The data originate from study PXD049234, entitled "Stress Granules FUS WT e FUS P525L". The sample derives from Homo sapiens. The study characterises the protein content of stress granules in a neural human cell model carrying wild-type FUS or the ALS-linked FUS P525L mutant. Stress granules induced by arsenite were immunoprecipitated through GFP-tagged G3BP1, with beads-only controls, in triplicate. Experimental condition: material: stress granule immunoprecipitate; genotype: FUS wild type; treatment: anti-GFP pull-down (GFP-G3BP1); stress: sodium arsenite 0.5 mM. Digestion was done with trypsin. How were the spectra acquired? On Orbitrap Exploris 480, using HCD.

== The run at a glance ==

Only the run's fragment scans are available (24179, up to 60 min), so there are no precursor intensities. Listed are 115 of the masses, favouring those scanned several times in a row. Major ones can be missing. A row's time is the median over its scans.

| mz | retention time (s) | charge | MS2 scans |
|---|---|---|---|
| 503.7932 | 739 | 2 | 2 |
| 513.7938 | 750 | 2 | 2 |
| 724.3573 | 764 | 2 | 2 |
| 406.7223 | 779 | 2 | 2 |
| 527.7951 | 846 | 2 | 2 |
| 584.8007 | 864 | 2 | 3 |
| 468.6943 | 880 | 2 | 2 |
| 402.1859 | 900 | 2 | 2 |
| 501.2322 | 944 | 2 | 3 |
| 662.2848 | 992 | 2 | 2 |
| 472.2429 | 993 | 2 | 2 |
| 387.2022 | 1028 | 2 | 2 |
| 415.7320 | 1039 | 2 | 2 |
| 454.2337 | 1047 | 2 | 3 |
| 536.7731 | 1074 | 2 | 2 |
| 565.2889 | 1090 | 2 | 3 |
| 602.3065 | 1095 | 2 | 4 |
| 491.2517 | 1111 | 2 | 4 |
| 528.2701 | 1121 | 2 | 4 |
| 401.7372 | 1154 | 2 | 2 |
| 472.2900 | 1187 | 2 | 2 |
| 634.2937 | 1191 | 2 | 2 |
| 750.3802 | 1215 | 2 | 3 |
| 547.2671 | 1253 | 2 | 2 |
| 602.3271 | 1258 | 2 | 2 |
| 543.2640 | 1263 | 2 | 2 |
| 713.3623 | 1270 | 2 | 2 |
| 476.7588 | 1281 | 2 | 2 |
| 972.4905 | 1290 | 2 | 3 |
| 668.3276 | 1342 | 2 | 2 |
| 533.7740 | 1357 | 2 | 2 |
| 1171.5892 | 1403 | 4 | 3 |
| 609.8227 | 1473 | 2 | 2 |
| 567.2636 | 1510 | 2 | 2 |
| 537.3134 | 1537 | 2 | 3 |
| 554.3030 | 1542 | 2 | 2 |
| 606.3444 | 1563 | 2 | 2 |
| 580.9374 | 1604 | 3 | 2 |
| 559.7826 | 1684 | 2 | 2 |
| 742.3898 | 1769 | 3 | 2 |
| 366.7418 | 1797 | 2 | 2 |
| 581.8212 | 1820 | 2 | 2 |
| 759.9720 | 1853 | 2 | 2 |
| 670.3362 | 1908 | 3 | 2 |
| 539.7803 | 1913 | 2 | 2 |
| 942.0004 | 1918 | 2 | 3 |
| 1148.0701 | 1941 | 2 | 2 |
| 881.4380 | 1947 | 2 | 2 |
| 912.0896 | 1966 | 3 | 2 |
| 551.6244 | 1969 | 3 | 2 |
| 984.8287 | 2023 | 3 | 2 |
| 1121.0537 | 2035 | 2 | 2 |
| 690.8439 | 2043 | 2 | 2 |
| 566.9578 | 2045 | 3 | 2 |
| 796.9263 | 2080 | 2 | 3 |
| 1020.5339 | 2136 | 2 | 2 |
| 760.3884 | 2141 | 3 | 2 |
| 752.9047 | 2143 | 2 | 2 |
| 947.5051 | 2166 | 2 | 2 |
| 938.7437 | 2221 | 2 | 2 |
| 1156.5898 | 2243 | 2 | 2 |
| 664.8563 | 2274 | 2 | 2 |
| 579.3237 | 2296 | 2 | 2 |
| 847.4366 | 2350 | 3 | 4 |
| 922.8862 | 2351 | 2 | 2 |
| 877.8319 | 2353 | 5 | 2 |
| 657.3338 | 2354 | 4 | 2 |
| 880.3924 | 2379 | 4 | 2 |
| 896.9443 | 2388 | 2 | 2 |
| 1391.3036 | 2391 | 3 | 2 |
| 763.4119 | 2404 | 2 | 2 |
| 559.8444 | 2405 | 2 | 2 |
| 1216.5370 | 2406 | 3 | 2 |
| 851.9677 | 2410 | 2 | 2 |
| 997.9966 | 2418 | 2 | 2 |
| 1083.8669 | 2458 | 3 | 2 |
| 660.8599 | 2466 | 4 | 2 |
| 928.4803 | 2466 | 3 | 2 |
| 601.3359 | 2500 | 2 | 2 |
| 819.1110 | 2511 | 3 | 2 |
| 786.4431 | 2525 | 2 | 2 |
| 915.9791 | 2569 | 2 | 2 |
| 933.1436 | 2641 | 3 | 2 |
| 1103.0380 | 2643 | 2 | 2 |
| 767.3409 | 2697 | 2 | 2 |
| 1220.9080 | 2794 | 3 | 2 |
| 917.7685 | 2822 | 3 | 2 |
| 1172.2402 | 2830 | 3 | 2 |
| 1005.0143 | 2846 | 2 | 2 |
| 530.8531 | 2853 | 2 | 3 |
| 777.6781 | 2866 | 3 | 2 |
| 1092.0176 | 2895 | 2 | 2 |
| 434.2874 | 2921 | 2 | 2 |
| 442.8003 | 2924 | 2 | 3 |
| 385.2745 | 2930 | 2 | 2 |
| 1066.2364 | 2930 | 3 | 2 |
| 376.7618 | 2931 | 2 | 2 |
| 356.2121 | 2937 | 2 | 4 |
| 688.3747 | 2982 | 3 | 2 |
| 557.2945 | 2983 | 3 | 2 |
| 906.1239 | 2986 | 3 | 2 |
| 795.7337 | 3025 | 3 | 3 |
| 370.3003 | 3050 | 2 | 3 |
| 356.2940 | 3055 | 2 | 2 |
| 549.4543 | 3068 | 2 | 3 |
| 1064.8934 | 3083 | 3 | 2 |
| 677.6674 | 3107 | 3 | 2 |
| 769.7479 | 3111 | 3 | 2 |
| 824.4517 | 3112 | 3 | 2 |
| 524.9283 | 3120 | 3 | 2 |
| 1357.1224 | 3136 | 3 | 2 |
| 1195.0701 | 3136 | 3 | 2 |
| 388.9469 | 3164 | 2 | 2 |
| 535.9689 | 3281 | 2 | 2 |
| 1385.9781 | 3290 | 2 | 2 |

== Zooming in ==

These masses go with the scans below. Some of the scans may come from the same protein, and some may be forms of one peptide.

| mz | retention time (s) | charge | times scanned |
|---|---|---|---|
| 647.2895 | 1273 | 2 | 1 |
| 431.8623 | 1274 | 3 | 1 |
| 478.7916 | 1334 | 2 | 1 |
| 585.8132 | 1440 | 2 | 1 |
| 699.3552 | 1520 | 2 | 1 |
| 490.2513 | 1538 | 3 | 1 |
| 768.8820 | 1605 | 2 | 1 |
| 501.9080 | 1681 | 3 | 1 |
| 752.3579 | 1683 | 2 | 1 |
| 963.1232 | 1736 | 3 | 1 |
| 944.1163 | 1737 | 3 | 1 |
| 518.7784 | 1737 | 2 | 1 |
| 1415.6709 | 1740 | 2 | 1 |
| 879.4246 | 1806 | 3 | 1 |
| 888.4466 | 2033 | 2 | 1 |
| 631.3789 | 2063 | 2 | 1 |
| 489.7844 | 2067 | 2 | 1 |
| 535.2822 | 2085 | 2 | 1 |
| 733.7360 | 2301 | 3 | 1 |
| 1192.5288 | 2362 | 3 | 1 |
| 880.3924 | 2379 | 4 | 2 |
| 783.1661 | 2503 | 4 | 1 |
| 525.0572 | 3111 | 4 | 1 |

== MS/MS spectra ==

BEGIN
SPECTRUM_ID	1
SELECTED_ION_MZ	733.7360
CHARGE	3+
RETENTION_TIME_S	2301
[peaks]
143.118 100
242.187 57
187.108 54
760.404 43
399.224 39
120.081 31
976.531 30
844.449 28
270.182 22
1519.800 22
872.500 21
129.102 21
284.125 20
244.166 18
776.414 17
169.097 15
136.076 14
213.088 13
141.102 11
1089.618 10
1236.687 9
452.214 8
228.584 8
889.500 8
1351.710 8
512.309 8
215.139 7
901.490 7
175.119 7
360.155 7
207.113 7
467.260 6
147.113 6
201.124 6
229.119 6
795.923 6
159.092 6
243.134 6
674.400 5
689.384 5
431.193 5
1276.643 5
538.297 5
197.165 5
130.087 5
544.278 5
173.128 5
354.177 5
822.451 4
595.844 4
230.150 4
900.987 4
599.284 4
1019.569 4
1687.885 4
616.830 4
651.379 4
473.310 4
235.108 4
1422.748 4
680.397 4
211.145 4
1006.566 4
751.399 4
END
Peak annotations: y1 +K (147.113), y2 +P (244.166), y4 +TK (473.310), y6 +SE (689.384), y7 +S (776.414), y8 +L (889.500), y9 +S (976.531), y10 +L (1089.618), y11 +F (1236.687), y12 +D (1351.710), y13 +A (1422.748), y14 +P (1519.800), y14++ (760.404), y15++ +A (795.923), y16 +P (1687.885), y16++ (844.449), y17++ +L (900.987), b2 +[Carbamidomethyl]-IV (270.182), b3 +E (399.224), b4 +L (512.309), b6 +PA (680.397), y1-H2O (129.102), y1-NH3 (130.087), y14-H2O++ (751.399), a1 (143.118), a2 (242.187), int. PA-CO (141.102), int. PA (169.097), int. LS-CO (173.128), int. LS (201.124), int. LP (211.145), int. EL-CO (215.139), int. VE (229.119), int. TK (230.150), int. EL (243.134), int. PAD (284.125), int. PADF (431.193), int. PAPAD (452.214), int. PADFL (544.278), int. PAPADF (599.284), imm F (120.081), y17++ isotope (901.490)
First choice: [Carbamidomethyl]-IVELPAPADFLSLSSETKPK (70%)

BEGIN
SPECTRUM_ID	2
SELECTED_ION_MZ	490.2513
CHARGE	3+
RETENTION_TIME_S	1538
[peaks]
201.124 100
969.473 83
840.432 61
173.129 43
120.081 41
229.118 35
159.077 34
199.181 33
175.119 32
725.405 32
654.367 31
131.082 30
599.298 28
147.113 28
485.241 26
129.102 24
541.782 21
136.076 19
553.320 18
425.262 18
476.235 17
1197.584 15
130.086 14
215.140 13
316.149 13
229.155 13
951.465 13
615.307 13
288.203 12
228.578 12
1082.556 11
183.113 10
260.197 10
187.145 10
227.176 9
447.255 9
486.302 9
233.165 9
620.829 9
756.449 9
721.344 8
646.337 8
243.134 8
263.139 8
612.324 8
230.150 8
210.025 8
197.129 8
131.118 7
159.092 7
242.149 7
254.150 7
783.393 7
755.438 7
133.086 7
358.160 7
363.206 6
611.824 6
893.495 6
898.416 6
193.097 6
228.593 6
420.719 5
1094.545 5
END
Peak annotations: y1 +R (175.119), y2 +L (288.203), y3 +H (425.262), y4 +Q (553.320), y5 +T (654.367), y6 +A (725.405), y6++ (363.206), y7 +D (840.432), y7++ (420.719), y8 +E (969.473), y8++ (485.241), y9 +I (1082.556), y9++ (541.782), y10 +D (1197.584), y10++ (599.298), b2 +AS (159.077), y8-H2O (951.465), y8-H2O++ (476.235), b3-H2O (254.150), b9-H2O (898.416), a2 (131.082), int. SI-CO (173.129), int. SI-H2O (183.113), int. SI (201.124), int. IE-CO (215.140), int. ID (229.118), int. IE (243.134), int. SID (316.149), int. DIE (358.160)
First choice: ASIDIEDATQHLR (99%)

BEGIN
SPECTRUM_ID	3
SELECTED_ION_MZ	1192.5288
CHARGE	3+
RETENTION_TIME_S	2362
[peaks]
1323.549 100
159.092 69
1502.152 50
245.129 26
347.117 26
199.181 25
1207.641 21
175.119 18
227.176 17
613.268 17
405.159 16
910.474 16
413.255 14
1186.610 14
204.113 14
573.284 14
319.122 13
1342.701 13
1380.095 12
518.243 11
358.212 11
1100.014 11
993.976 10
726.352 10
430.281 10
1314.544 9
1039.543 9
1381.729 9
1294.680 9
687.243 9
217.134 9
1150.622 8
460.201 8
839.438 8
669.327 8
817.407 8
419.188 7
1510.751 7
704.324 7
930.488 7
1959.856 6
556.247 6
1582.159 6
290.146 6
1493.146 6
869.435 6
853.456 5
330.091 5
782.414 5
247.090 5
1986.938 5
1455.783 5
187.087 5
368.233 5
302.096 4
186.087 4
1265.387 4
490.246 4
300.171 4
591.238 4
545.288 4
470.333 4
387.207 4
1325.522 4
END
Peak annotations: y1 +R (175.119), y2 +D (290.146), y3 +E (419.188), y4 +H[Carbamidomethyl] (613.268), y5 +L (726.352), y6 +L (839.438), y7 +A (910.474), y10 +PTV (1207.641), y11 +S (1294.680), y13 +ES (1510.751), y16 +C[Carbamidomethyl]C[Carbamidomethyl]E (1959.856), y22++ (1323.549), y23++ +I (1380.095), y25++ +PF (1502.152), y26++ +C[Carbamidomethyl] (1582.159), b2 +II (227.176), b3 +W (413.255), b4 +C[Carbamidomethyl] (573.284), b6 +PF (817.407), b7 +I (930.488), y22-H2O++ (1314.544), y25-H2O++ (1493.146), a2 (199.181), a4 (545.288), int. PF-CO (217.134), int. PF (245.129), int. IW (300.171), int. WC[Carbamidomethyl]-CO (319.122), int. WC[Carbamidomethyl] (347.117), int. PFI (358.212), int. C[Carbamidomethyl]PF (405.159), int. IWC[Carbamidomethyl] (460.201), int. C[Carbamidomethyl]PFI (518.243), int. WC[Carbamidomethyl]PF (591.238), int. PEESED (687.243), imm W (159.092)
First choice: IIWC[Carbamidomethyl]PFIPEESEDC[Carbamidomethyl]C[Carbamidomethyl]EESSPTVALLH[Carbamidomethyl]EDR (70%)

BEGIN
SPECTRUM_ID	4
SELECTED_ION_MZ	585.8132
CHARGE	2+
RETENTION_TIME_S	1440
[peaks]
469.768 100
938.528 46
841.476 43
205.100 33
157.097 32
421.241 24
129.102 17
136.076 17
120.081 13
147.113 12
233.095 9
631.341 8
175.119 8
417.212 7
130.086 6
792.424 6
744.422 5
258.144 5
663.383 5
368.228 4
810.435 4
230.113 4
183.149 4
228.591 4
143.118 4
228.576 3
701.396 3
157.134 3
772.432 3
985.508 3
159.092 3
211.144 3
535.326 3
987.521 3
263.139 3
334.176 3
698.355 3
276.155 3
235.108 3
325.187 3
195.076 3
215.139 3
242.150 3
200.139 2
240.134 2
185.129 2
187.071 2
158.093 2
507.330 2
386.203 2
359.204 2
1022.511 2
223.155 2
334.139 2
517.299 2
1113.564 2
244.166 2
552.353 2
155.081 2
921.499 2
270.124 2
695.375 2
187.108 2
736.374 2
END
Peak annotations: y1 +K (147.113), y2 +E (276.155), y4 +LQ (517.299), y5 +N (631.341), y6 +I (744.422), y7 +P (841.476), y7++ (421.241), y8 +P (938.528), y8++ (469.768), b2 +TM (233.095), y1-H2O (129.102), y1-NH3 (130.086), y2-H2O (258.144), y3-H2O (386.203), y8-NH3 (921.499), a2 (205.100), int. PI-CO (183.149), int. PI (211.144), int. LQ (242.150), int. PIN (325.187), int. PPINL (535.326), int. PPINLQ (663.383), int. PINLQE (695.375)
First choice: TMPPINLQEK (99%)

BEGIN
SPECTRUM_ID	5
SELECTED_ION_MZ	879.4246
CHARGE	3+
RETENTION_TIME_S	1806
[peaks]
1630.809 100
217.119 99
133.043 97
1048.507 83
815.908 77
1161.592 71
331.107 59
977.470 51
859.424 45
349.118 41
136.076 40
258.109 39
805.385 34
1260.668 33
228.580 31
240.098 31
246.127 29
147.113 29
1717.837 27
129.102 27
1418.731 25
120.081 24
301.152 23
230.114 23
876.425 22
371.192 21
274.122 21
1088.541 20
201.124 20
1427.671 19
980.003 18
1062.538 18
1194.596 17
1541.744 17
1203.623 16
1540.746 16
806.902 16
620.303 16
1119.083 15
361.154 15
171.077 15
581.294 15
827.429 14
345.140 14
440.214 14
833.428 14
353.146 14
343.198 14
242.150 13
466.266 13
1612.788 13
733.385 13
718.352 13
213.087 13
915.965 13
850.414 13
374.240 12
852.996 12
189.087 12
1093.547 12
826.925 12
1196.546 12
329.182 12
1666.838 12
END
Peak annotations: y1 +K (147.113), y4 +GYV (466.266), y5 +D (581.294), y6 +H (718.352), y7 +S (805.385), y8 +A (876.425), y9 +T (977.470), y10 +A (1048.507), y11 +L (1161.592), y12 +V (1260.668), y14 +GT (1418.731), y16 +PD (1630.809), y16++ (815.908), y17 +S (1717.837), y17++ (859.424), y18++ +L (915.965), y20++ +GA (980.003), b2 +ST (189.087), b3 +C[Carbamidomethyl] (349.118), y1-H2O (129.102), y16-H2O (1612.788), y16-H2O++ (806.902), y17-H2O++ (850.414), b2-H2O (171.077), b3-H2O (331.107), int. LS (201.124), int. PD (213.087), int. EGA-H2O (240.098), int. GAL (242.150), int. C[Carbamidomethyl]L-CO (246.127), int. EGA (258.109), int. C[Carbamidomethyl]L (274.122), int. GALS (329.182), int. SEGA (345.140), int. C[Carbamidomethyl]LS (361.154), int. EGAL (371.192), imm C(cam) (133.043), imm Y (136.076)
First choice: STC[Carbamidomethyl]LSEGALSPDGTVLATASHDGYVK (99%)

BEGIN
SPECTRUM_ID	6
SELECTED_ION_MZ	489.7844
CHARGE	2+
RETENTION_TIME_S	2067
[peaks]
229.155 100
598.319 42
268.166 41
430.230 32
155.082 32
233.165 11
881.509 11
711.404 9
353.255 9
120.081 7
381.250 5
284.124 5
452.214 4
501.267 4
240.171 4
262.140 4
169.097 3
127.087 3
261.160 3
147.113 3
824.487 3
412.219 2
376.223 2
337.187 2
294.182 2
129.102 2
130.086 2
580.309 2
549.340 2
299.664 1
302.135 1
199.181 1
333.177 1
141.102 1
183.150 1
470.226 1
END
Peak annotations: y1 +K (147.113), y2 +D (262.140), y3 +A (333.177), y4 +P (430.230), y5 +A (501.267), y6 +P (598.319), y6++ (299.664), y7 +L (711.404), y8 +L (824.487), y9 +G (881.509), b2 +PG (155.082), b3 +L (268.166), b4 +L (381.250), b6 +PA (549.340), y1-H2O (129.102), y1-NH3 (130.086), y4-H2O (412.219), y6-H2O (580.309), a2 (127.087), a3 (240.171), a4 (353.255), int. PA-CO (141.102), int. PA (169.097), int. PAD (284.124), int. PAPA (337.187), int. PAPAD (452.214)
First choice: PGLLPAPADK (99%)

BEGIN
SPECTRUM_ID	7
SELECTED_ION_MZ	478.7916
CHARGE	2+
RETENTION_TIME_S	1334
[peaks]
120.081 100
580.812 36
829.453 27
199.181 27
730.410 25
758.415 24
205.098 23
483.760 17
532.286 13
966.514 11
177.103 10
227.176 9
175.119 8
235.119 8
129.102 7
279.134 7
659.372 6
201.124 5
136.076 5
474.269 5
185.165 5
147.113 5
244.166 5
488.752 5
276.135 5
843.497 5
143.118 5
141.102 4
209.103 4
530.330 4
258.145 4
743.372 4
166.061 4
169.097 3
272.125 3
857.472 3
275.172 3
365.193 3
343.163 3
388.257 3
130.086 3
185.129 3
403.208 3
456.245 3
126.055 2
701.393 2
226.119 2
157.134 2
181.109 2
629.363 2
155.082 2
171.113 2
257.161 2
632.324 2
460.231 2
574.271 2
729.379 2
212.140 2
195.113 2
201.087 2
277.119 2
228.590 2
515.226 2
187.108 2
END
Peak annotations: y1 +K (147.113), y2 +Q (275.172), y3 +L (388.257), y5 +AA (530.330), y6 +E (659.372), y7 +A (730.410), y8 +L (843.497), b2 +LL (227.176), y1-H2O (129.102), y1-NH3 (130.086), y2-H2O (257.161), y2-NH3 (258.145), a2 (199.181)
First choice: LLAEAALQK (99%)
Looks chimeric with: FGAPPHAGGGIGLER (3+, m/z 479.25): y1 (175.119), b2 (205.098), b3 (276.135), y4 (474.269), y7 (701.393), y8 (758.415), y9 (829.453), y10 (966.514)

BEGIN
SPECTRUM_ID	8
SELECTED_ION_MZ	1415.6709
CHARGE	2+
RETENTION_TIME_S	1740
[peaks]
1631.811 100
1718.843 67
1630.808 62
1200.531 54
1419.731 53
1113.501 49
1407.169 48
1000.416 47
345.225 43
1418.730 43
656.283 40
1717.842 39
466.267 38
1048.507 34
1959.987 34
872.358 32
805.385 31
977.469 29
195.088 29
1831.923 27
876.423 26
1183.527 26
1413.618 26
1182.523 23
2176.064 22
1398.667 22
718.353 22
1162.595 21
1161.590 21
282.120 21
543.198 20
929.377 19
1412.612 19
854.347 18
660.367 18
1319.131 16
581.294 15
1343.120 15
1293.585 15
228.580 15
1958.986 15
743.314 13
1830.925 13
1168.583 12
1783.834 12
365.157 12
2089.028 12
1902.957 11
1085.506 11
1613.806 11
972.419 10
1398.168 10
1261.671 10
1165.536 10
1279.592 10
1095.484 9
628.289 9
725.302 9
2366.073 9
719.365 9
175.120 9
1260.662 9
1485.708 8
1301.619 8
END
Against scan 5, the neutral mass is about 194.08 Da heavier. Recurring here: scan 5's y8, y9, y10, y11, y12, y14, y16 and y17. Moved by the same mass: that scan's b3 to 543.198 (b5 here).
Peak annotations: y4 (466.267), y5 +D (581.294), y6 +H (718.353), y7 +S (805.385), y8 +A (876.423), y9 +T (977.469), y10 +A (1048.507), y11 +L (1161.590), y12 +V (1260.662), y14 +GT (1418.730), y16 +PD (1630.808), y17 +S (1717.842), y18 +L (1830.925), y20 +GA (1958.986), b2 +GH (195.088), b3 +S (282.120), b5 +TC[Carbamidomethyl] (543.198), b6 +L (656.283), b7 +S (743.314), b8 +E (872.358), b9 +G (929.377), b10 +A (1000.416), b11 +L (1113.501), b12 +S (1200.531), b14 +PD (1412.612), b4-H2O (365.157), b7-H2O (725.302), b8-H2O (854.347), b11-H2O (1095.484), b12-H2O (1182.523), a6 (628.289), a10 (972.419), a11 (1085.506), precursor-NH3++ (1407.169), y11 isotope (1162.595), b12-H2O isotope (1183.527), y12 isotope (1261.671), b14 isotope (1413.618), y14 isotope (1419.731), y16 isotope (1631.811), y17 isotope (1718.843), y18 isotope (1831.923), y20 isotope (1959.987)
First choice: GHSTC[Carbamidomethyl]LSEGALSPDGTVLATASHDGYVK (99%)

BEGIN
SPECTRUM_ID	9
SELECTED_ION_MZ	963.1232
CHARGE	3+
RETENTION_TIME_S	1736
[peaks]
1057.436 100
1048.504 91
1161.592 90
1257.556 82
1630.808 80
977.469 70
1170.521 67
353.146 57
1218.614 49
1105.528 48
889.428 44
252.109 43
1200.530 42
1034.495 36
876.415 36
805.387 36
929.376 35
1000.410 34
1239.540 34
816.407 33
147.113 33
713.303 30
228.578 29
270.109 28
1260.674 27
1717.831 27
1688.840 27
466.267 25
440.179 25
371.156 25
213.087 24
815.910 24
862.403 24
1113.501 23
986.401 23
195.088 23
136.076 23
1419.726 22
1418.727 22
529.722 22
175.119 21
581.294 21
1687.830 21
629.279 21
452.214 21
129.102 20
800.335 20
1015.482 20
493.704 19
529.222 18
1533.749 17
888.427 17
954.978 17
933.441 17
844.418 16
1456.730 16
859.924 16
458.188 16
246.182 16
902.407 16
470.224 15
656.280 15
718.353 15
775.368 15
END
Relative to scan 8, this peptide measures about 57.02 Da heavier. Recurring here: scan 8's y7, y8, y9, y10, y11, y14, y16 and y17. Moved by the same mass: scan 8's b2 to 252.109, b6 to 713.303, b7 to 800.335, b8 to 929.376, b9 to 986.401.
Peak annotations: y1 +K (147.113), y2 +V (246.182), y4 +GY (466.267), y5 +D (581.294), y6 +H (718.353), y7 +S (805.387), y8 +A (876.415), y9 +T (977.469), y10 +A (1048.504), y11 +L (1161.592), y14 +GTV (1418.727), y15 +D (1533.749), y16 +P (1630.808), y16++ (815.910), y17 +S (1717.831), b2 +GH[Carbamidomethyl] (252.109), b6 (713.303), b7 +S (800.335), b8 +E (929.376), b9 +G (986.401), b9++ (493.704), b10 +A (1057.436), b10++ (529.222), b11 +L (1170.521), b12 +S (1257.556), b12++ (629.279), y1-H2O (129.102), b12-H2O (1239.540), int. PD (213.087), int. PDG (270.109), int. PDGT (371.156), int. PDGTV (470.224), imm Y (136.076), b10++ isotope (529.722), y16++ isotope (816.407), y14 isotope (1419.726)
First choice: GH[Carbamidomethyl]STC[Carbamidomethyl]LSEGALSPDGTVLATASHDGYVK (50%); else [Carbamidomethyl]-GHSTC[Carbamidomethyl]LSEGALSPDGTVLATASHDGYVK (20%)

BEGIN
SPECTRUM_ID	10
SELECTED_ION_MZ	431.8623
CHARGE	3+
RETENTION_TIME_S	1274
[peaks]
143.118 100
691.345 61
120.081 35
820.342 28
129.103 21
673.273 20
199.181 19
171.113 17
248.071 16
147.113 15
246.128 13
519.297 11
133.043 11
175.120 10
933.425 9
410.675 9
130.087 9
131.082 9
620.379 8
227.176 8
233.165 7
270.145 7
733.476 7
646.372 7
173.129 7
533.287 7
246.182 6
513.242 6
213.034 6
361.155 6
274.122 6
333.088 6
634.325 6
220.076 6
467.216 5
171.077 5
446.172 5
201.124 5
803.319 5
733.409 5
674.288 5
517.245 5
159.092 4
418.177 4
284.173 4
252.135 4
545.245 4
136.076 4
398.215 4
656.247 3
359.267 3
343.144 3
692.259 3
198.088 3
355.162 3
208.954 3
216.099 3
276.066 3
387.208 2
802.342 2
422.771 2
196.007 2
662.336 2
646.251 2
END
Peak annotations: y1 +K (147.113), y2 +H (284.173), y3 +N (398.215), y4 +D (513.242), y5 +C[Carbamidomethyl] (673.273), y6 +F (820.342), y6++ (410.675), y7 +L (933.425), y7++ (467.216), b2 +SC[Carbamidomethyl] (248.071), b3 +L (361.155), y1-H2O (129.103), y1-NH3 (130.087), y5-NH3 (656.247), y6-NH3 (803.319), b3-H2O (343.144), a2 (220.076), int. C[Carbamidomethyl]LL (387.208), imm F (120.081), imm C(cam) (133.043)
First choice: SC[Carbamidomethyl]LLFC[Carbamidomethyl]DNHK (99%)

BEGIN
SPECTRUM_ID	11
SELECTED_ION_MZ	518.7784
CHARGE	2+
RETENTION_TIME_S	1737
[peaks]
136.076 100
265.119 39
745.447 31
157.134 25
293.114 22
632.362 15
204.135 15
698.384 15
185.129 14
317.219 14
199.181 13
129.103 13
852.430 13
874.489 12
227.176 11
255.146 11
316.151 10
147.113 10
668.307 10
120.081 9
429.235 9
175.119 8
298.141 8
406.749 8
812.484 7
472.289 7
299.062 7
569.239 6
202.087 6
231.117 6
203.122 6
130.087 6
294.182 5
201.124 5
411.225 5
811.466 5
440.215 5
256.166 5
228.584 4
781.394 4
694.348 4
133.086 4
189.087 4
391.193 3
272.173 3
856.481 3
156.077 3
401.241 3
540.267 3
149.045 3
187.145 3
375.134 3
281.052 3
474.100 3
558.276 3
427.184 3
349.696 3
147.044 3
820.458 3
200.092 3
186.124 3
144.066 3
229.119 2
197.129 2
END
Peak annotations: y1 +K (147.113), y2 +F (294.182), y4 +C[Carbamidomethyl]D (569.239), y5 +V (668.307), y6 +I (781.394), y7 +A (852.430), b2 +AL (185.129), b3 +A (256.166), y1-H2O (129.103), y1-NH3 (130.087), a2 (157.134), imm F (120.081)
First choice: ALAIVC[Carbamidomethyl]DFK (99%)

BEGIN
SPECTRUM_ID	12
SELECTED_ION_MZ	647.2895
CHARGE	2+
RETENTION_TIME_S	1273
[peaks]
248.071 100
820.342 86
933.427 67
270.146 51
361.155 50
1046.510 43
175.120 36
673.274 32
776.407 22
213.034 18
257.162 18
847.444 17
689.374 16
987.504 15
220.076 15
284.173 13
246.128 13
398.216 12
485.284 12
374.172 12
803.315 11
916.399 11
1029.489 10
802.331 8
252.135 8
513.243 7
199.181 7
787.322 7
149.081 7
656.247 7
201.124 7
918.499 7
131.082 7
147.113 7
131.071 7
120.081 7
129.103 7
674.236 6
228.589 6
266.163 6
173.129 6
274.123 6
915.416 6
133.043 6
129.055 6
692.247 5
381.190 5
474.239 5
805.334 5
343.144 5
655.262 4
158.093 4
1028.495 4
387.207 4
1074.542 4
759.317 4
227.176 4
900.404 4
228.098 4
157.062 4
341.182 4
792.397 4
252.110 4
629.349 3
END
The same neutral mass as scan 10, in a different charge state and at about the same time. Recurring here: that scan's b3, y1, y2, y3, y4, y5, y6 and y7.
Peak annotations: y1 +K (147.113), y2 +H (284.173), y3 +N (398.216), y4 +D (513.243), y5 +C[Carbamidomethyl] (673.274), y6 +F (820.342), y7 +L (933.427), y8 +L (1046.510), b2 +SC[Carbamidomethyl] (248.071), b3 +L (361.155), b4 +L (474.239), y1-H2O (129.103), y2-H2O (266.163), y3-NH3 (381.190), y5-H2O (655.262), y5-NH3 (656.247), y6-H2O (802.331), y6-NH3 (803.315), y7-H2O (915.416), y7-NH3 (916.399), y8-H2O (1028.495), y8-NH3 (1029.489), b3-H2O (343.144), a2 (220.076), int. LL-CO (199.181), int. LL (227.176), int. C[Carbamidomethyl]L-CO (246.128), int. NH (252.110), int. C[Carbamidomethyl]L (274.123), int. C[Carbamidomethyl]LL (387.207), imm F (120.081), imm C(cam) (133.043)
First choice: SC[Carbamidomethyl]LLFC[Carbamidomethyl]DNHK (99%)

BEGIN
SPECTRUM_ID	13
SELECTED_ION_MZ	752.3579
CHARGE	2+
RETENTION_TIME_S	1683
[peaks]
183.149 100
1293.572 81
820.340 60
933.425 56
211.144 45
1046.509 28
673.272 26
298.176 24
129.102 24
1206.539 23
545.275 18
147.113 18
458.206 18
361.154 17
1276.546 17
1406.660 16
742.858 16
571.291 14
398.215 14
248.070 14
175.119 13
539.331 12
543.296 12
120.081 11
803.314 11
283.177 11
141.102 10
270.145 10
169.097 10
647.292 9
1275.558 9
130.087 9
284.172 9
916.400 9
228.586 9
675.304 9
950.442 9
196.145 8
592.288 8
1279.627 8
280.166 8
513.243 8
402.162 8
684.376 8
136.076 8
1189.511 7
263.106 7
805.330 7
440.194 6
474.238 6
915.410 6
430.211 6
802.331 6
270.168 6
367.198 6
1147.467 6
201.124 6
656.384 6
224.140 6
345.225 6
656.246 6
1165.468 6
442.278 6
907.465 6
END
Relative to scan 10, this peptide measures about 210.14 Da heavier. The peaks in common include that scan's y1, y2, y3, y4, y5, y6 and y7. Shifted by that mass: scan 10's b2 to 458.206 (b4 here), b3 to 571.291 (b5 here).
Peak annotations: y1 +K (147.113), y2 +H (284.172), y3 +N (398.215), y4 +D (513.243), y5 +C[Carbamidomethyl] (673.272), y6 +F (820.340), y7 +L (933.425), y8 +L (1046.509), y9 +C[Carbamidomethyl] (1206.539), y10 +S (1293.572), y10++ (647.292), y11 +L (1406.660), b2 +PL (211.144), b3 +S (298.176), b4 +C[Carbamidomethyl] (458.206), b5 +L (571.291), b6 +L (684.376), y1-H2O (129.102), y1-NH3 (130.087), y5-NH3 (656.246), y6-H2O (802.331), y6-NH3 (803.314), y6-NH3++ (402.162), y7-H2O (915.410), y7-NH3 (916.400), y9-NH3 (1189.511), y10-H2O (1275.558), y10-NH3 (1276.546), b3-H2O (280.166), b4-H2O (440.194), a2 (183.149), a4 (430.211), a5 (543.296), a6 (656.384), int. LS (201.124), int. SC[Carbamidomethyl] (248.070), int. LSC[Carbamidomethyl] (361.154), int. LSC[Carbamidomethyl]L (474.238), imm F (120.081)
First choice: PLSC[Carbamidomethyl]LLFC[Carbamidomethyl]DNHK (99%)

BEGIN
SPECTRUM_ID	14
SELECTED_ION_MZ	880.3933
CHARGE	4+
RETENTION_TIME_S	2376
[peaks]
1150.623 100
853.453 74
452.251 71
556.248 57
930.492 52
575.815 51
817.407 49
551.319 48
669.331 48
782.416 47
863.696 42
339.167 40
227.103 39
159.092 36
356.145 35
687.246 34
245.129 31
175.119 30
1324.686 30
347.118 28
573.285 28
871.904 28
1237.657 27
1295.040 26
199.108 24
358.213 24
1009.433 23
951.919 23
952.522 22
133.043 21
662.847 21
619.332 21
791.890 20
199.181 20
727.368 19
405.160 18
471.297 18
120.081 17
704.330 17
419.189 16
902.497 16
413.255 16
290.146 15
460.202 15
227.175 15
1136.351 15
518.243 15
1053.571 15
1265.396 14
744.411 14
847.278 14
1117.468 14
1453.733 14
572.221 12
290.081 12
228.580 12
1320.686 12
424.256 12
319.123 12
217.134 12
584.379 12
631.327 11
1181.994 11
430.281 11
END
Peak annotations: y1 +R (175.119), y2 +D (290.146), y3 +E (419.189), y4 +H (556.248), y5 +L (669.331), y6 +L (782.416), y7 +A (853.453), y8 +V (952.522), y9 +T (1053.571), y10 +P (1150.623), y10++ (575.815), y11 +S (1237.657), y11++ (619.332), y12 +S (1324.686), y12++ (662.847), y13 +E (1453.733), y13++ (727.368), y14++ +E (791.890), y15++ +C[Carbamidomethyl] (871.904), y16++ +C[Carbamidomethyl] (951.919), y17++ +D (1009.433), y19++ +SE (1117.468), y20++ +E (1181.994), y22++ +PE (1295.040), y22+++ (863.696), b2 +II (227.175), b3 +W (413.255), b4 +C[Carbamidomethyl] (573.285), b6 +PF (817.407), b7 +I (930.492), a2 (199.181), a7 (902.497), int. PT (199.108), int. PF-CO (217.134), int. PE (227.103), int. PF (245.129), int. C[Carbamidomethyl]E (290.081), int. WC[Carbamidomethyl]-CO (319.123), int. WC[Carbamidomethyl] (347.118), int. PEE (356.145), int. PFI (358.213), int. C[Carbamidomethyl]PF (405.160), int. IWC[Carbamidomethyl] (460.202), int. C[Carbamidomethyl]PFI (518.243), int. PEESE (572.221), int. PEESED (687.246), imm F (120.081), imm C(cam) (133.043), imm W (159.092)
First choice: IIWC[Carbamidomethyl]PFIPEESEDC[Carbamidomethyl]C[Carbamidomethyl]EESSPTVALLHEDR (99%)

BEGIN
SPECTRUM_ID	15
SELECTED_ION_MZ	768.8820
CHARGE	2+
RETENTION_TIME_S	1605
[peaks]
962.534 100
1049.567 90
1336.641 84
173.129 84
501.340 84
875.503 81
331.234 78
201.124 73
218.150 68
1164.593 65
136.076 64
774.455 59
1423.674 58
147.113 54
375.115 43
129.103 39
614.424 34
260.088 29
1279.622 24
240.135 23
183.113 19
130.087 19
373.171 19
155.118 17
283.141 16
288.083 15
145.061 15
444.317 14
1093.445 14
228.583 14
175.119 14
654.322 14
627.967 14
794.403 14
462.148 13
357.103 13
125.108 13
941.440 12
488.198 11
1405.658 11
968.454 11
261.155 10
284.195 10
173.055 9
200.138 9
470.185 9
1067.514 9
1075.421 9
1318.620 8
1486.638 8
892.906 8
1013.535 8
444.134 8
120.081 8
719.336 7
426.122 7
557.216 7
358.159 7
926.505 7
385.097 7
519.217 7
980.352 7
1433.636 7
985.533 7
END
Peak annotations: y1 +K (147.113), y2 +A (218.150), y3 +L (331.234), y4 +I (444.317), y5 +G (501.340), y6 +I (614.424), y7 +C[Carbamidomethyl] (774.455), y8 +T (875.503), y9 +S (962.534), y10 +S (1049.567), y11 +D (1164.593), y12 +D (1279.622), y13 +G (1336.641), y14 +S (1423.674), b2 +LS (201.124), b4 +GD (373.171), b5 +D (488.198), b11 (1093.445), y1-H2O (129.103), y1-NH3 (130.087), y2-H2O (200.138), y14-H2O (1405.658), b2-H2O (183.113), b3-H2O (240.135), b5-H2O (470.185), b6-H2O (557.216), a2 (173.129), int. SG (145.061), int. GD (173.055), int. SGD (260.088), int. IGI (284.195), int. GDD (288.083), int. SGDD (375.115)
First choice: LSGDDSSTC[Carbamidomethyl]IGILAK (99%)

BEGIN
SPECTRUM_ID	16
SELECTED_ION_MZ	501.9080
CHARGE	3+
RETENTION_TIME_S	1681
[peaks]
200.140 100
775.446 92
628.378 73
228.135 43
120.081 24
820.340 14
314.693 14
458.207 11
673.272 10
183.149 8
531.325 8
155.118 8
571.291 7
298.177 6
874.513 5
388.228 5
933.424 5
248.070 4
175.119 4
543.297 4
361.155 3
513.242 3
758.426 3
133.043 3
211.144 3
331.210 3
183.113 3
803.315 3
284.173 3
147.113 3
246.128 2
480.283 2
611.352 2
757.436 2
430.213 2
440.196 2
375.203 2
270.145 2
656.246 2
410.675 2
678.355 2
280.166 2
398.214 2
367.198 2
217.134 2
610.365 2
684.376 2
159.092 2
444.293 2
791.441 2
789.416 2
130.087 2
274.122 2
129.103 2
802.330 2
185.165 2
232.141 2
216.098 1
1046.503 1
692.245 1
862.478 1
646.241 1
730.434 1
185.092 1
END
The same neutral mass as scan 13, at another charge and at about the same time. Shared peaks include that scan's y1, y2, y3, y4, y5, y6, y7 and y8.
Peak annotations: y1 +K (147.113), y2 +H (284.173), y3 +N (398.214), y4 +D (513.242), y5 +C[Carbamidomethyl] (673.272), y6 +F (820.340), y6++ (410.675), y7 +L (933.424), y8 +L (1046.503), b2 +PL (211.144), b3 +S (298.177), b4 +C[Carbamidomethyl] (458.207), b5 +L (571.291), b6 +L (684.376), y1-H2O (129.103), y1-NH3 (130.087), y5-NH3 (656.246), y6-H2O (802.330), y6-NH3 (803.315), b3-H2O (280.166), b4-H2O (440.196), a2 (183.149), a4 (430.213), a5 (543.297), int. LSC[Carbamidomethyl] (361.155), imm F (120.081), imm C(cam) (133.043)
First choice: PLSC[Carbamidomethyl]LLFC[Carbamidomethyl]DNHK (99%)

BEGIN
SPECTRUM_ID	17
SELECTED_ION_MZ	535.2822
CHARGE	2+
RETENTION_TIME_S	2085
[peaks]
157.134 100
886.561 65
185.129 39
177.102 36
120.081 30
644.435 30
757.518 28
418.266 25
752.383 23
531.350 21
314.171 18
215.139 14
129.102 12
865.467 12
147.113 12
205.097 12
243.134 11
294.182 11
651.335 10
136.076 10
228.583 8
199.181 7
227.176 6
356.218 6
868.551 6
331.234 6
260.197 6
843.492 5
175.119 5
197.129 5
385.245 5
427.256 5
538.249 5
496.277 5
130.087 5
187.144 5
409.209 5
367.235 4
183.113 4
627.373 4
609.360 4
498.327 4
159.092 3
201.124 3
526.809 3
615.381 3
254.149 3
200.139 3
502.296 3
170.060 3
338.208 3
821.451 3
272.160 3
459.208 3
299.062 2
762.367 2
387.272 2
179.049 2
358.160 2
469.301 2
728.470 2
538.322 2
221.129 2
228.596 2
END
Peak annotations: y1 +K (147.113), y2 +F (294.182), y3 +D (409.209), y4 +E (538.249), y5 +L (651.335), y6 +T (752.383), y7 +L (865.467), b2 +GF (205.097), y1-H2O (129.102), y1-NH3 (130.087), a2 (177.102), int. LED (358.160), int. TLED (459.208), imm F (120.081)
First choice: GFLTLEDFK (99%)
Looks chimeric with: AIEIIISALK (2+, m/z 535.84): b2 (185.129), y2 (260.197), b3 (314.171), y3 (331.234), y4 (418.266), b4 (427.256), y5 (531.350), y6 (644.435), y7 (757.518), y8 (886.561)

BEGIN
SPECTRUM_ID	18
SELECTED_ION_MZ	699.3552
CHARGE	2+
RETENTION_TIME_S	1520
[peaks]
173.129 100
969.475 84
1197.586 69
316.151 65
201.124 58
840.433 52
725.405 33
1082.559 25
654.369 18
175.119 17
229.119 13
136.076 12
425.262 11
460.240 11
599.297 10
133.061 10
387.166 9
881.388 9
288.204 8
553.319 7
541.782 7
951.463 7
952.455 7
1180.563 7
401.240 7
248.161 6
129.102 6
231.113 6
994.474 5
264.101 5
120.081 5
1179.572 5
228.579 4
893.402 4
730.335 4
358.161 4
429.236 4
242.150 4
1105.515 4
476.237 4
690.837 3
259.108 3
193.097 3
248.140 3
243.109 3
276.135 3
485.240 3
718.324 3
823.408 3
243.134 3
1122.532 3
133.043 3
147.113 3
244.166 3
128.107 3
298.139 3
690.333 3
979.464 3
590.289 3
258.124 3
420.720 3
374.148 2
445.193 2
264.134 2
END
Against scan 2, this peptide measures about 71.04 Da lighter. Recurring here: scan 2's y7, y7++, y8, y8++, y9, y9++, y10 and y10++.
Peak annotations: y1 +R (175.119), y2 +L (288.204), y3 +H (425.262), y4 +Q (553.319), y5 +T (654.369), y6 +A (725.405), y7 +D (840.433), y7++ (420.720), y8 +E (969.475), y8++ (485.240), y9 +I (1082.559), y9++ (541.782), y10 +D (1197.586), y10++ (599.297), b2 +SI (201.124), b3 +D (316.151), b4 +I (429.236), y7-NH3 (823.408), y8-H2O (951.463), y8-NH3 (952.455), y8-H2O++ (476.237), y10-H2O (1179.572), y10-NH3 (1180.563), y10-H2O++ (590.289), b3-H2O (298.139), a2 (173.129), a4 (401.240), precursor-NH3++ (690.837), int. ID (229.119), int. IE (243.134), int. DIE (358.161)
First choice: SIDIEDATQHLR (99%)

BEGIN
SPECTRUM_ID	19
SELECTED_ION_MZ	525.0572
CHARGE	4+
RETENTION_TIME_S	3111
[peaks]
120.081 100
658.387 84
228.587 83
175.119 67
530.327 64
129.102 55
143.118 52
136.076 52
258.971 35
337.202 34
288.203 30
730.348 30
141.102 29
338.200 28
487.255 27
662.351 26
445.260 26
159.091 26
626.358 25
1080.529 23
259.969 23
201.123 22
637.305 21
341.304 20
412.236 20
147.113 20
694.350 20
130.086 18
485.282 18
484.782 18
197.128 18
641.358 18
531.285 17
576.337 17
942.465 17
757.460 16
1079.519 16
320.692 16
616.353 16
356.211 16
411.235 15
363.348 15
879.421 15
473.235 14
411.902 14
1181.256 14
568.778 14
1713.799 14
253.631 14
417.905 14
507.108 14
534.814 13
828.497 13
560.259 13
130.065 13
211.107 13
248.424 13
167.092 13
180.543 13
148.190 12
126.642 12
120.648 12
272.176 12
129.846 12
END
Peak annotations: y1 +R (175.119), y2 +L (288.203), y4 +EL (530.327), y5 +Q (658.387), y6 +V (757.460), y7 +A (828.497), b5 (616.353), b9++ (484.782), y5-NH3 (641.358), y5-H2O++ (320.692), b11-NH3++ (576.337), b12-H2O++ (626.358), imm F (120.081), b9++ isotope (485.282)
First choice: FKKDPPLAAVTTAVQELLR (90%)

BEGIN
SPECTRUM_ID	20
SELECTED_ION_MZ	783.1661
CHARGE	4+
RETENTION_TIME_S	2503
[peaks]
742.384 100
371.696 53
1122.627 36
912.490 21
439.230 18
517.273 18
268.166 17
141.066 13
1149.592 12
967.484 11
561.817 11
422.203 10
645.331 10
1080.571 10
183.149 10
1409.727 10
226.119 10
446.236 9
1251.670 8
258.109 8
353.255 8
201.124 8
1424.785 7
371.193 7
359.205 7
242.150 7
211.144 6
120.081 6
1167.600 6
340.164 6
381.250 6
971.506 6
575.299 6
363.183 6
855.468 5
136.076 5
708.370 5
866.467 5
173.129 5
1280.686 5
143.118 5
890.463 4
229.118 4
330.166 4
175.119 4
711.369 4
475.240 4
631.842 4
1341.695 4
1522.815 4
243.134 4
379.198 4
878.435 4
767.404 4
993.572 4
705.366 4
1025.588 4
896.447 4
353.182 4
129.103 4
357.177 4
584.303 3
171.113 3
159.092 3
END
Peak annotations: y1 +R (175.119), y3 +PS (359.205), y4 +S (446.236), y5 +A (517.273), y6 +Q (645.331), y7 +P (742.384), y7++ (371.696), y8 +L (855.468), y9 +G (912.490), y11 +PL (1122.627), y11++ (561.817), y12 +E (1251.670), b4 (340.164), b5 +V (439.230), b8 +PTA (708.370), b10 +TS (896.447), b11 +A (967.484), b12 +L (1080.571), b13 +S (1167.600), b14 +L (1280.686), b15 +E (1409.727), b16 +L (1522.815), y7-NH3++ (363.183), b5-NH3 (422.203), b10-H2O (878.435), b13-H2O (1149.592), int. LG-CO (143.118), int. LG (171.113), int. LS-CO (173.129), int. PL-CO (183.149), int. LS (201.124), int. PL (211.144), int. PQ (226.119), int. EV (229.118), int. LQ (242.150), int. LE (243.134), int. QE (258.109), int. PLG (268.166), int. SLE (330.166), int. ELQ-H2O (353.182), int. QEV (357.177), int. ELQ (371.193), int. PLGL (381.250)
First choice: GPGQVPTATSALSLELQEVEPLGLPQASPSR (99%)

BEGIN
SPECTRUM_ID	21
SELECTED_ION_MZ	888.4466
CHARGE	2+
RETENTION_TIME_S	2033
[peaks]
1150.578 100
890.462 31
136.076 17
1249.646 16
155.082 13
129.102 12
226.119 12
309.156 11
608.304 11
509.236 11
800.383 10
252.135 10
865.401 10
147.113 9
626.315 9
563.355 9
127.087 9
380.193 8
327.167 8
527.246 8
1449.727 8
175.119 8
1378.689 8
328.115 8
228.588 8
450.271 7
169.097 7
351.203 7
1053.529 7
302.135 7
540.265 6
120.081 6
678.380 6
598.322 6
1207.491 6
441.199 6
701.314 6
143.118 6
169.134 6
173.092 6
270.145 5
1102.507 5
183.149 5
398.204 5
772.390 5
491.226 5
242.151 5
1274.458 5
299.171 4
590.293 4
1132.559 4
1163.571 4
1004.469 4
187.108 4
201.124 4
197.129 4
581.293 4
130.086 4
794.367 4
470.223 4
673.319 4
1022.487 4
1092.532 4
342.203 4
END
Peak annotations: y1 +K (147.113), y3 +GF (351.203), y4 +V (450.271), y5 +L (563.355), y6 +D (678.380), y8 +PD (890.462), y9 +Y (1053.529), y10 +P (1150.578), y11 +V (1249.646), y12 +E (1378.689), y13 +A (1449.727), b2 +GP (155.082), b3 +A (226.119), b4 +T (327.167), b5 +A (398.204), b6 +E (527.246), b7 +V (626.315), y1-H2O (129.102), y1-NH3 (130.086), y10-H2O (1132.559), b4-H2O (309.156), b5-H2O (380.193), b6-H2O (509.236), b7-H2O (608.304), a2 (127.087), a4 (299.171), a7 (598.322), int. PA (169.097), int. VP-CO (169.134), int. AT (173.092), int. VP (197.129), int. PAT-H2O (252.135), int. PAT (270.145), int. TAE (302.135), int. PDD (328.115), int. PDDL (441.199), int. PATAE (470.223), int. PDDLV (540.265), int. PYPDDL (701.314), imm F (120.081), imm Y (136.076)
First choice: GPATAEVPYPDDLVGFK (99%)

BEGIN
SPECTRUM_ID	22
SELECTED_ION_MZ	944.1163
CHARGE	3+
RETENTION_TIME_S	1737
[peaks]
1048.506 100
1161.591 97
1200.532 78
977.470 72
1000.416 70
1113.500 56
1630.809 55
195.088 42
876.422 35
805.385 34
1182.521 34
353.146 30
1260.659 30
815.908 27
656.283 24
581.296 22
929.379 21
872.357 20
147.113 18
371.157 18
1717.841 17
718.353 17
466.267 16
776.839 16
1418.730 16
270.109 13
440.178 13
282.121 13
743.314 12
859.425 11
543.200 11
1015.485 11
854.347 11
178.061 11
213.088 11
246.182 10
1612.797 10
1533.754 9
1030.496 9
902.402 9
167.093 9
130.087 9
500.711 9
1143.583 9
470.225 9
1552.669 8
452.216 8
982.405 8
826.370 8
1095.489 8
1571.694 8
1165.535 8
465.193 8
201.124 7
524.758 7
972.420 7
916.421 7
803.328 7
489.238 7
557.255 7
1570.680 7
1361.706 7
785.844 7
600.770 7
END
The same neutral mass as scan 8, in a different charge state and at about the same time. Recurring here: scan 8's y8, y9, y10, y11, y12, y14, y16 and y17.
Peak annotations: y1 +K (147.113), y2 +V (246.182), y4 +GY (466.267), y5 +D (581.296), y6 +H (718.353), y7 +S (805.385), y8 +A (876.422), y9 +T (977.470), y9++ (489.238), y10 +A (1048.506), y10++ (524.758), y11 +L (1161.591), y12 +V (1260.659), y13 +T (1361.706), y14 +G (1418.730), y15 +D (1533.754), y16 +P (1630.809), y16++ (815.908), y17 +S (1717.841), y17++ (859.425), b2 +GH (195.088), b3 +S (282.121), b5 +TC[Carbamidomethyl] (543.200), b6 +L (656.283), b7 +S (743.314), b8 +E (872.357), b9 +G (929.379), b9++ (465.193), b10 +A (1000.416), b10++ (500.711), b11 +L (1113.500), b11++ (557.255), b12 +S (1200.532), b12++ (600.770), b16 (1570.680), b16++ (785.844), y1-NH3 (130.087), y10-H2O (1030.496), y11-H2O (1143.583), y16-H2O (1612.797), b8-H2O (854.347), b10-H2O (982.405), b11-H2O (1095.489), b12-H2O (1182.521), b16-H2O (1552.669), b16-H2O++ (776.839), b17-H2O++ (826.370), a2 (167.093), a10 (972.420), int. LS (201.124), int. PD (213.088), int. PDG (270.109), int. PDGT (371.157), int. PDGTV (470.225), b16 isotope (1571.694)
First choice: GHSTC[Carbamidomethyl]LSEGALSPDGTVLATASHDGYVK (99%)

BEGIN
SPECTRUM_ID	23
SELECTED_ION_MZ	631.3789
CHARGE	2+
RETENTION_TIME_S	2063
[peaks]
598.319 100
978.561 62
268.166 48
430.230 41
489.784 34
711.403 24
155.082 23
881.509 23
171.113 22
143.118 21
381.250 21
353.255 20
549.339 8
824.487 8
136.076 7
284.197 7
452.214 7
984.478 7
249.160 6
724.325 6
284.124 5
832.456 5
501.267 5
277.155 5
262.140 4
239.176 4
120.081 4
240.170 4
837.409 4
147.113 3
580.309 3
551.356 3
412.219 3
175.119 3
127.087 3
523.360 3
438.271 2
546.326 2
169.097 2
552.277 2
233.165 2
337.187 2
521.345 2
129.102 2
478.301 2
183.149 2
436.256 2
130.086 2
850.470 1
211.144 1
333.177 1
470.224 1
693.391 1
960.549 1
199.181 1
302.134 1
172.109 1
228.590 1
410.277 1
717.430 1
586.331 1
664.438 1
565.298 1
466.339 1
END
Compared with scan 6, the neutral mass is about 283.19 Da heavier. The peaks in common include that scan's y2, y3, y4, y5, y6, y7, y8 and y9. Moved by the same mass: that scan's b2 to 438.271 (b5 here), b3 to 551.356 (b6 here), b4 to 664.438 (b7 here).
Peak annotations: y1 +K (147.113), y2 +D (262.140), y3 +A (333.177), y4 +P (430.230), y5 +A (501.267), y6 +P (598.319), y7 +L (711.403), y8 +L (824.487), y9 +G (881.509), y10 +P (978.561), y10++ (489.784), y11++ +L (546.326), b2 +GL (171.113), b3 +L (284.197), b4 +P (381.250), b5 +G (438.271), b6 +L (551.356), b7 +L (664.438), y1-H2O (129.102), y1-NH3 (130.086), y4-H2O (412.219), y6-H2O (580.309), y7-H2O (693.391), y10-H2O (960.549), a2 (143.118), a4 (353.255), a5 (410.277), a6 (523.360), int. PG-CO (127.087), int. PG (155.082), int. PA (169.097), int. LP-CO (183.149), int. LP (211.144), int. LPG (268.166), int. PAD (284.124), int. PAPA (337.187), int. PAPAD (452.214), int. PGLLP (478.301), int. PGLLPA (549.339)
First choice: GLLPGLLPAPADK (99%)

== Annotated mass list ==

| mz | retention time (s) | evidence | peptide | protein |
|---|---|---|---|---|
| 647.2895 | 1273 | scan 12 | SC[Carbamidomethyl]LLFC[Carbamidomethyl]DNHK | EDC4 |
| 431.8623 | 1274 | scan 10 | SC[Carbamidomethyl]LLFC[Carbamidomethyl]DNHK | EDC4 |
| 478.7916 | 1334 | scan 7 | LLAEAALQK | WDR35 |
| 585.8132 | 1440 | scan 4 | TMPPINLQEK | EDC4 |
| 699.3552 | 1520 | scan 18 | SIDIEDATQHLR | EDC4 |
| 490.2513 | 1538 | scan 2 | ASIDIEDATQHLR | EDC4 |
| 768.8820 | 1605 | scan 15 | LSGDDSSTC[Carbamidomethyl]IGILAK | EDC4 |
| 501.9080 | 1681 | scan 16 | PLSC[Carbamidomethyl]LLFC[Carbamidomethyl]DNHK | EDC4 |
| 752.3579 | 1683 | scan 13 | PLSC[Carbamidomethyl]LLFC[Carbamidomethyl]DNHK | EDC4 |
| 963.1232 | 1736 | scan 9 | GH[Carbamidomethyl]STC[Carbamidomethyl]LSEGALSPDGTVLATASHDGYVK (uncertain) | EDC4, if the peptide is right |
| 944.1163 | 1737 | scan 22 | GHSTC[Carbamidomethyl]LSEGALSPDGTVLATASHDGYVK | EDC4 |
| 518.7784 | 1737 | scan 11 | ALAIVC[Carbamidomethyl]DFK | CDC42BPA |
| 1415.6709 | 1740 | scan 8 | GHSTC[Carbamidomethyl]LSEGALSPDGTVLATASHDGYVK | EDC4 |
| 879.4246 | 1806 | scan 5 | STC[Carbamidomethyl]LSEGALSPDGTVLATASHDGYVK | EDC4 |
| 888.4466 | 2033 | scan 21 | GPATAEVPYPDDLVGFK | SKIC2 |
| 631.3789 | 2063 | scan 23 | GLLPGLLPAPADK | EDC4 |
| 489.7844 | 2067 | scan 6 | PGLLPAPADK | EDC4 |
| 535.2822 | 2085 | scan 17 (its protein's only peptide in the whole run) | GFLTLEDFK | EFCAB11 (rests on one peptide) |
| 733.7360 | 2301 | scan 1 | [Carbamidomethyl]-IVELPAPADFLSLSSETKPK (uncertain) | EDC4, if the peptide is right |
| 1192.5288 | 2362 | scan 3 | IIWC[Carbamidomethyl]PFIPEESEDC[Carbamidomethyl]C[Carbamidomethyl]EESSPTVALLH[Carbamidomethyl]EDR (uncertain) | EDC4, if the peptide is right |
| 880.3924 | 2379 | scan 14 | IIWC[Carbamidomethyl]PFIPEESEDC[Carbamidomethyl]C[Carbamidomethyl]EESSPTVALLHEDR | EDC4 |
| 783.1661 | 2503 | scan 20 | GPGQVPTATSALSLELQEVEPLGLPQASPSR | EDC4 |
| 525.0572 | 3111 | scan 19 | FKKDPPLAAVTTAVQELLR | SKIC2 |

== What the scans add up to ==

- Scans 2, 4, 5, 6, 8, 10, 12, 13, 14, 15, 16, 18, 20, 22 and 23: 12 peptides of Enhancer of mRNA-decapping protein 4 (EDC4, Q6P2E9). These scans cover residues 5-17, 68-77, 82-96, 235-263, 295-322, 347-358, 679-691 and 696-726 of its 1401 residues. Scans 1, 3 and 9 may belong here too.
- Scans 19 and 21: 2 peptides of Superkiller complex protein 2 (SKIC2, Q15477). These scans cover residues 889-905 and 952-970 of its 1246 residues.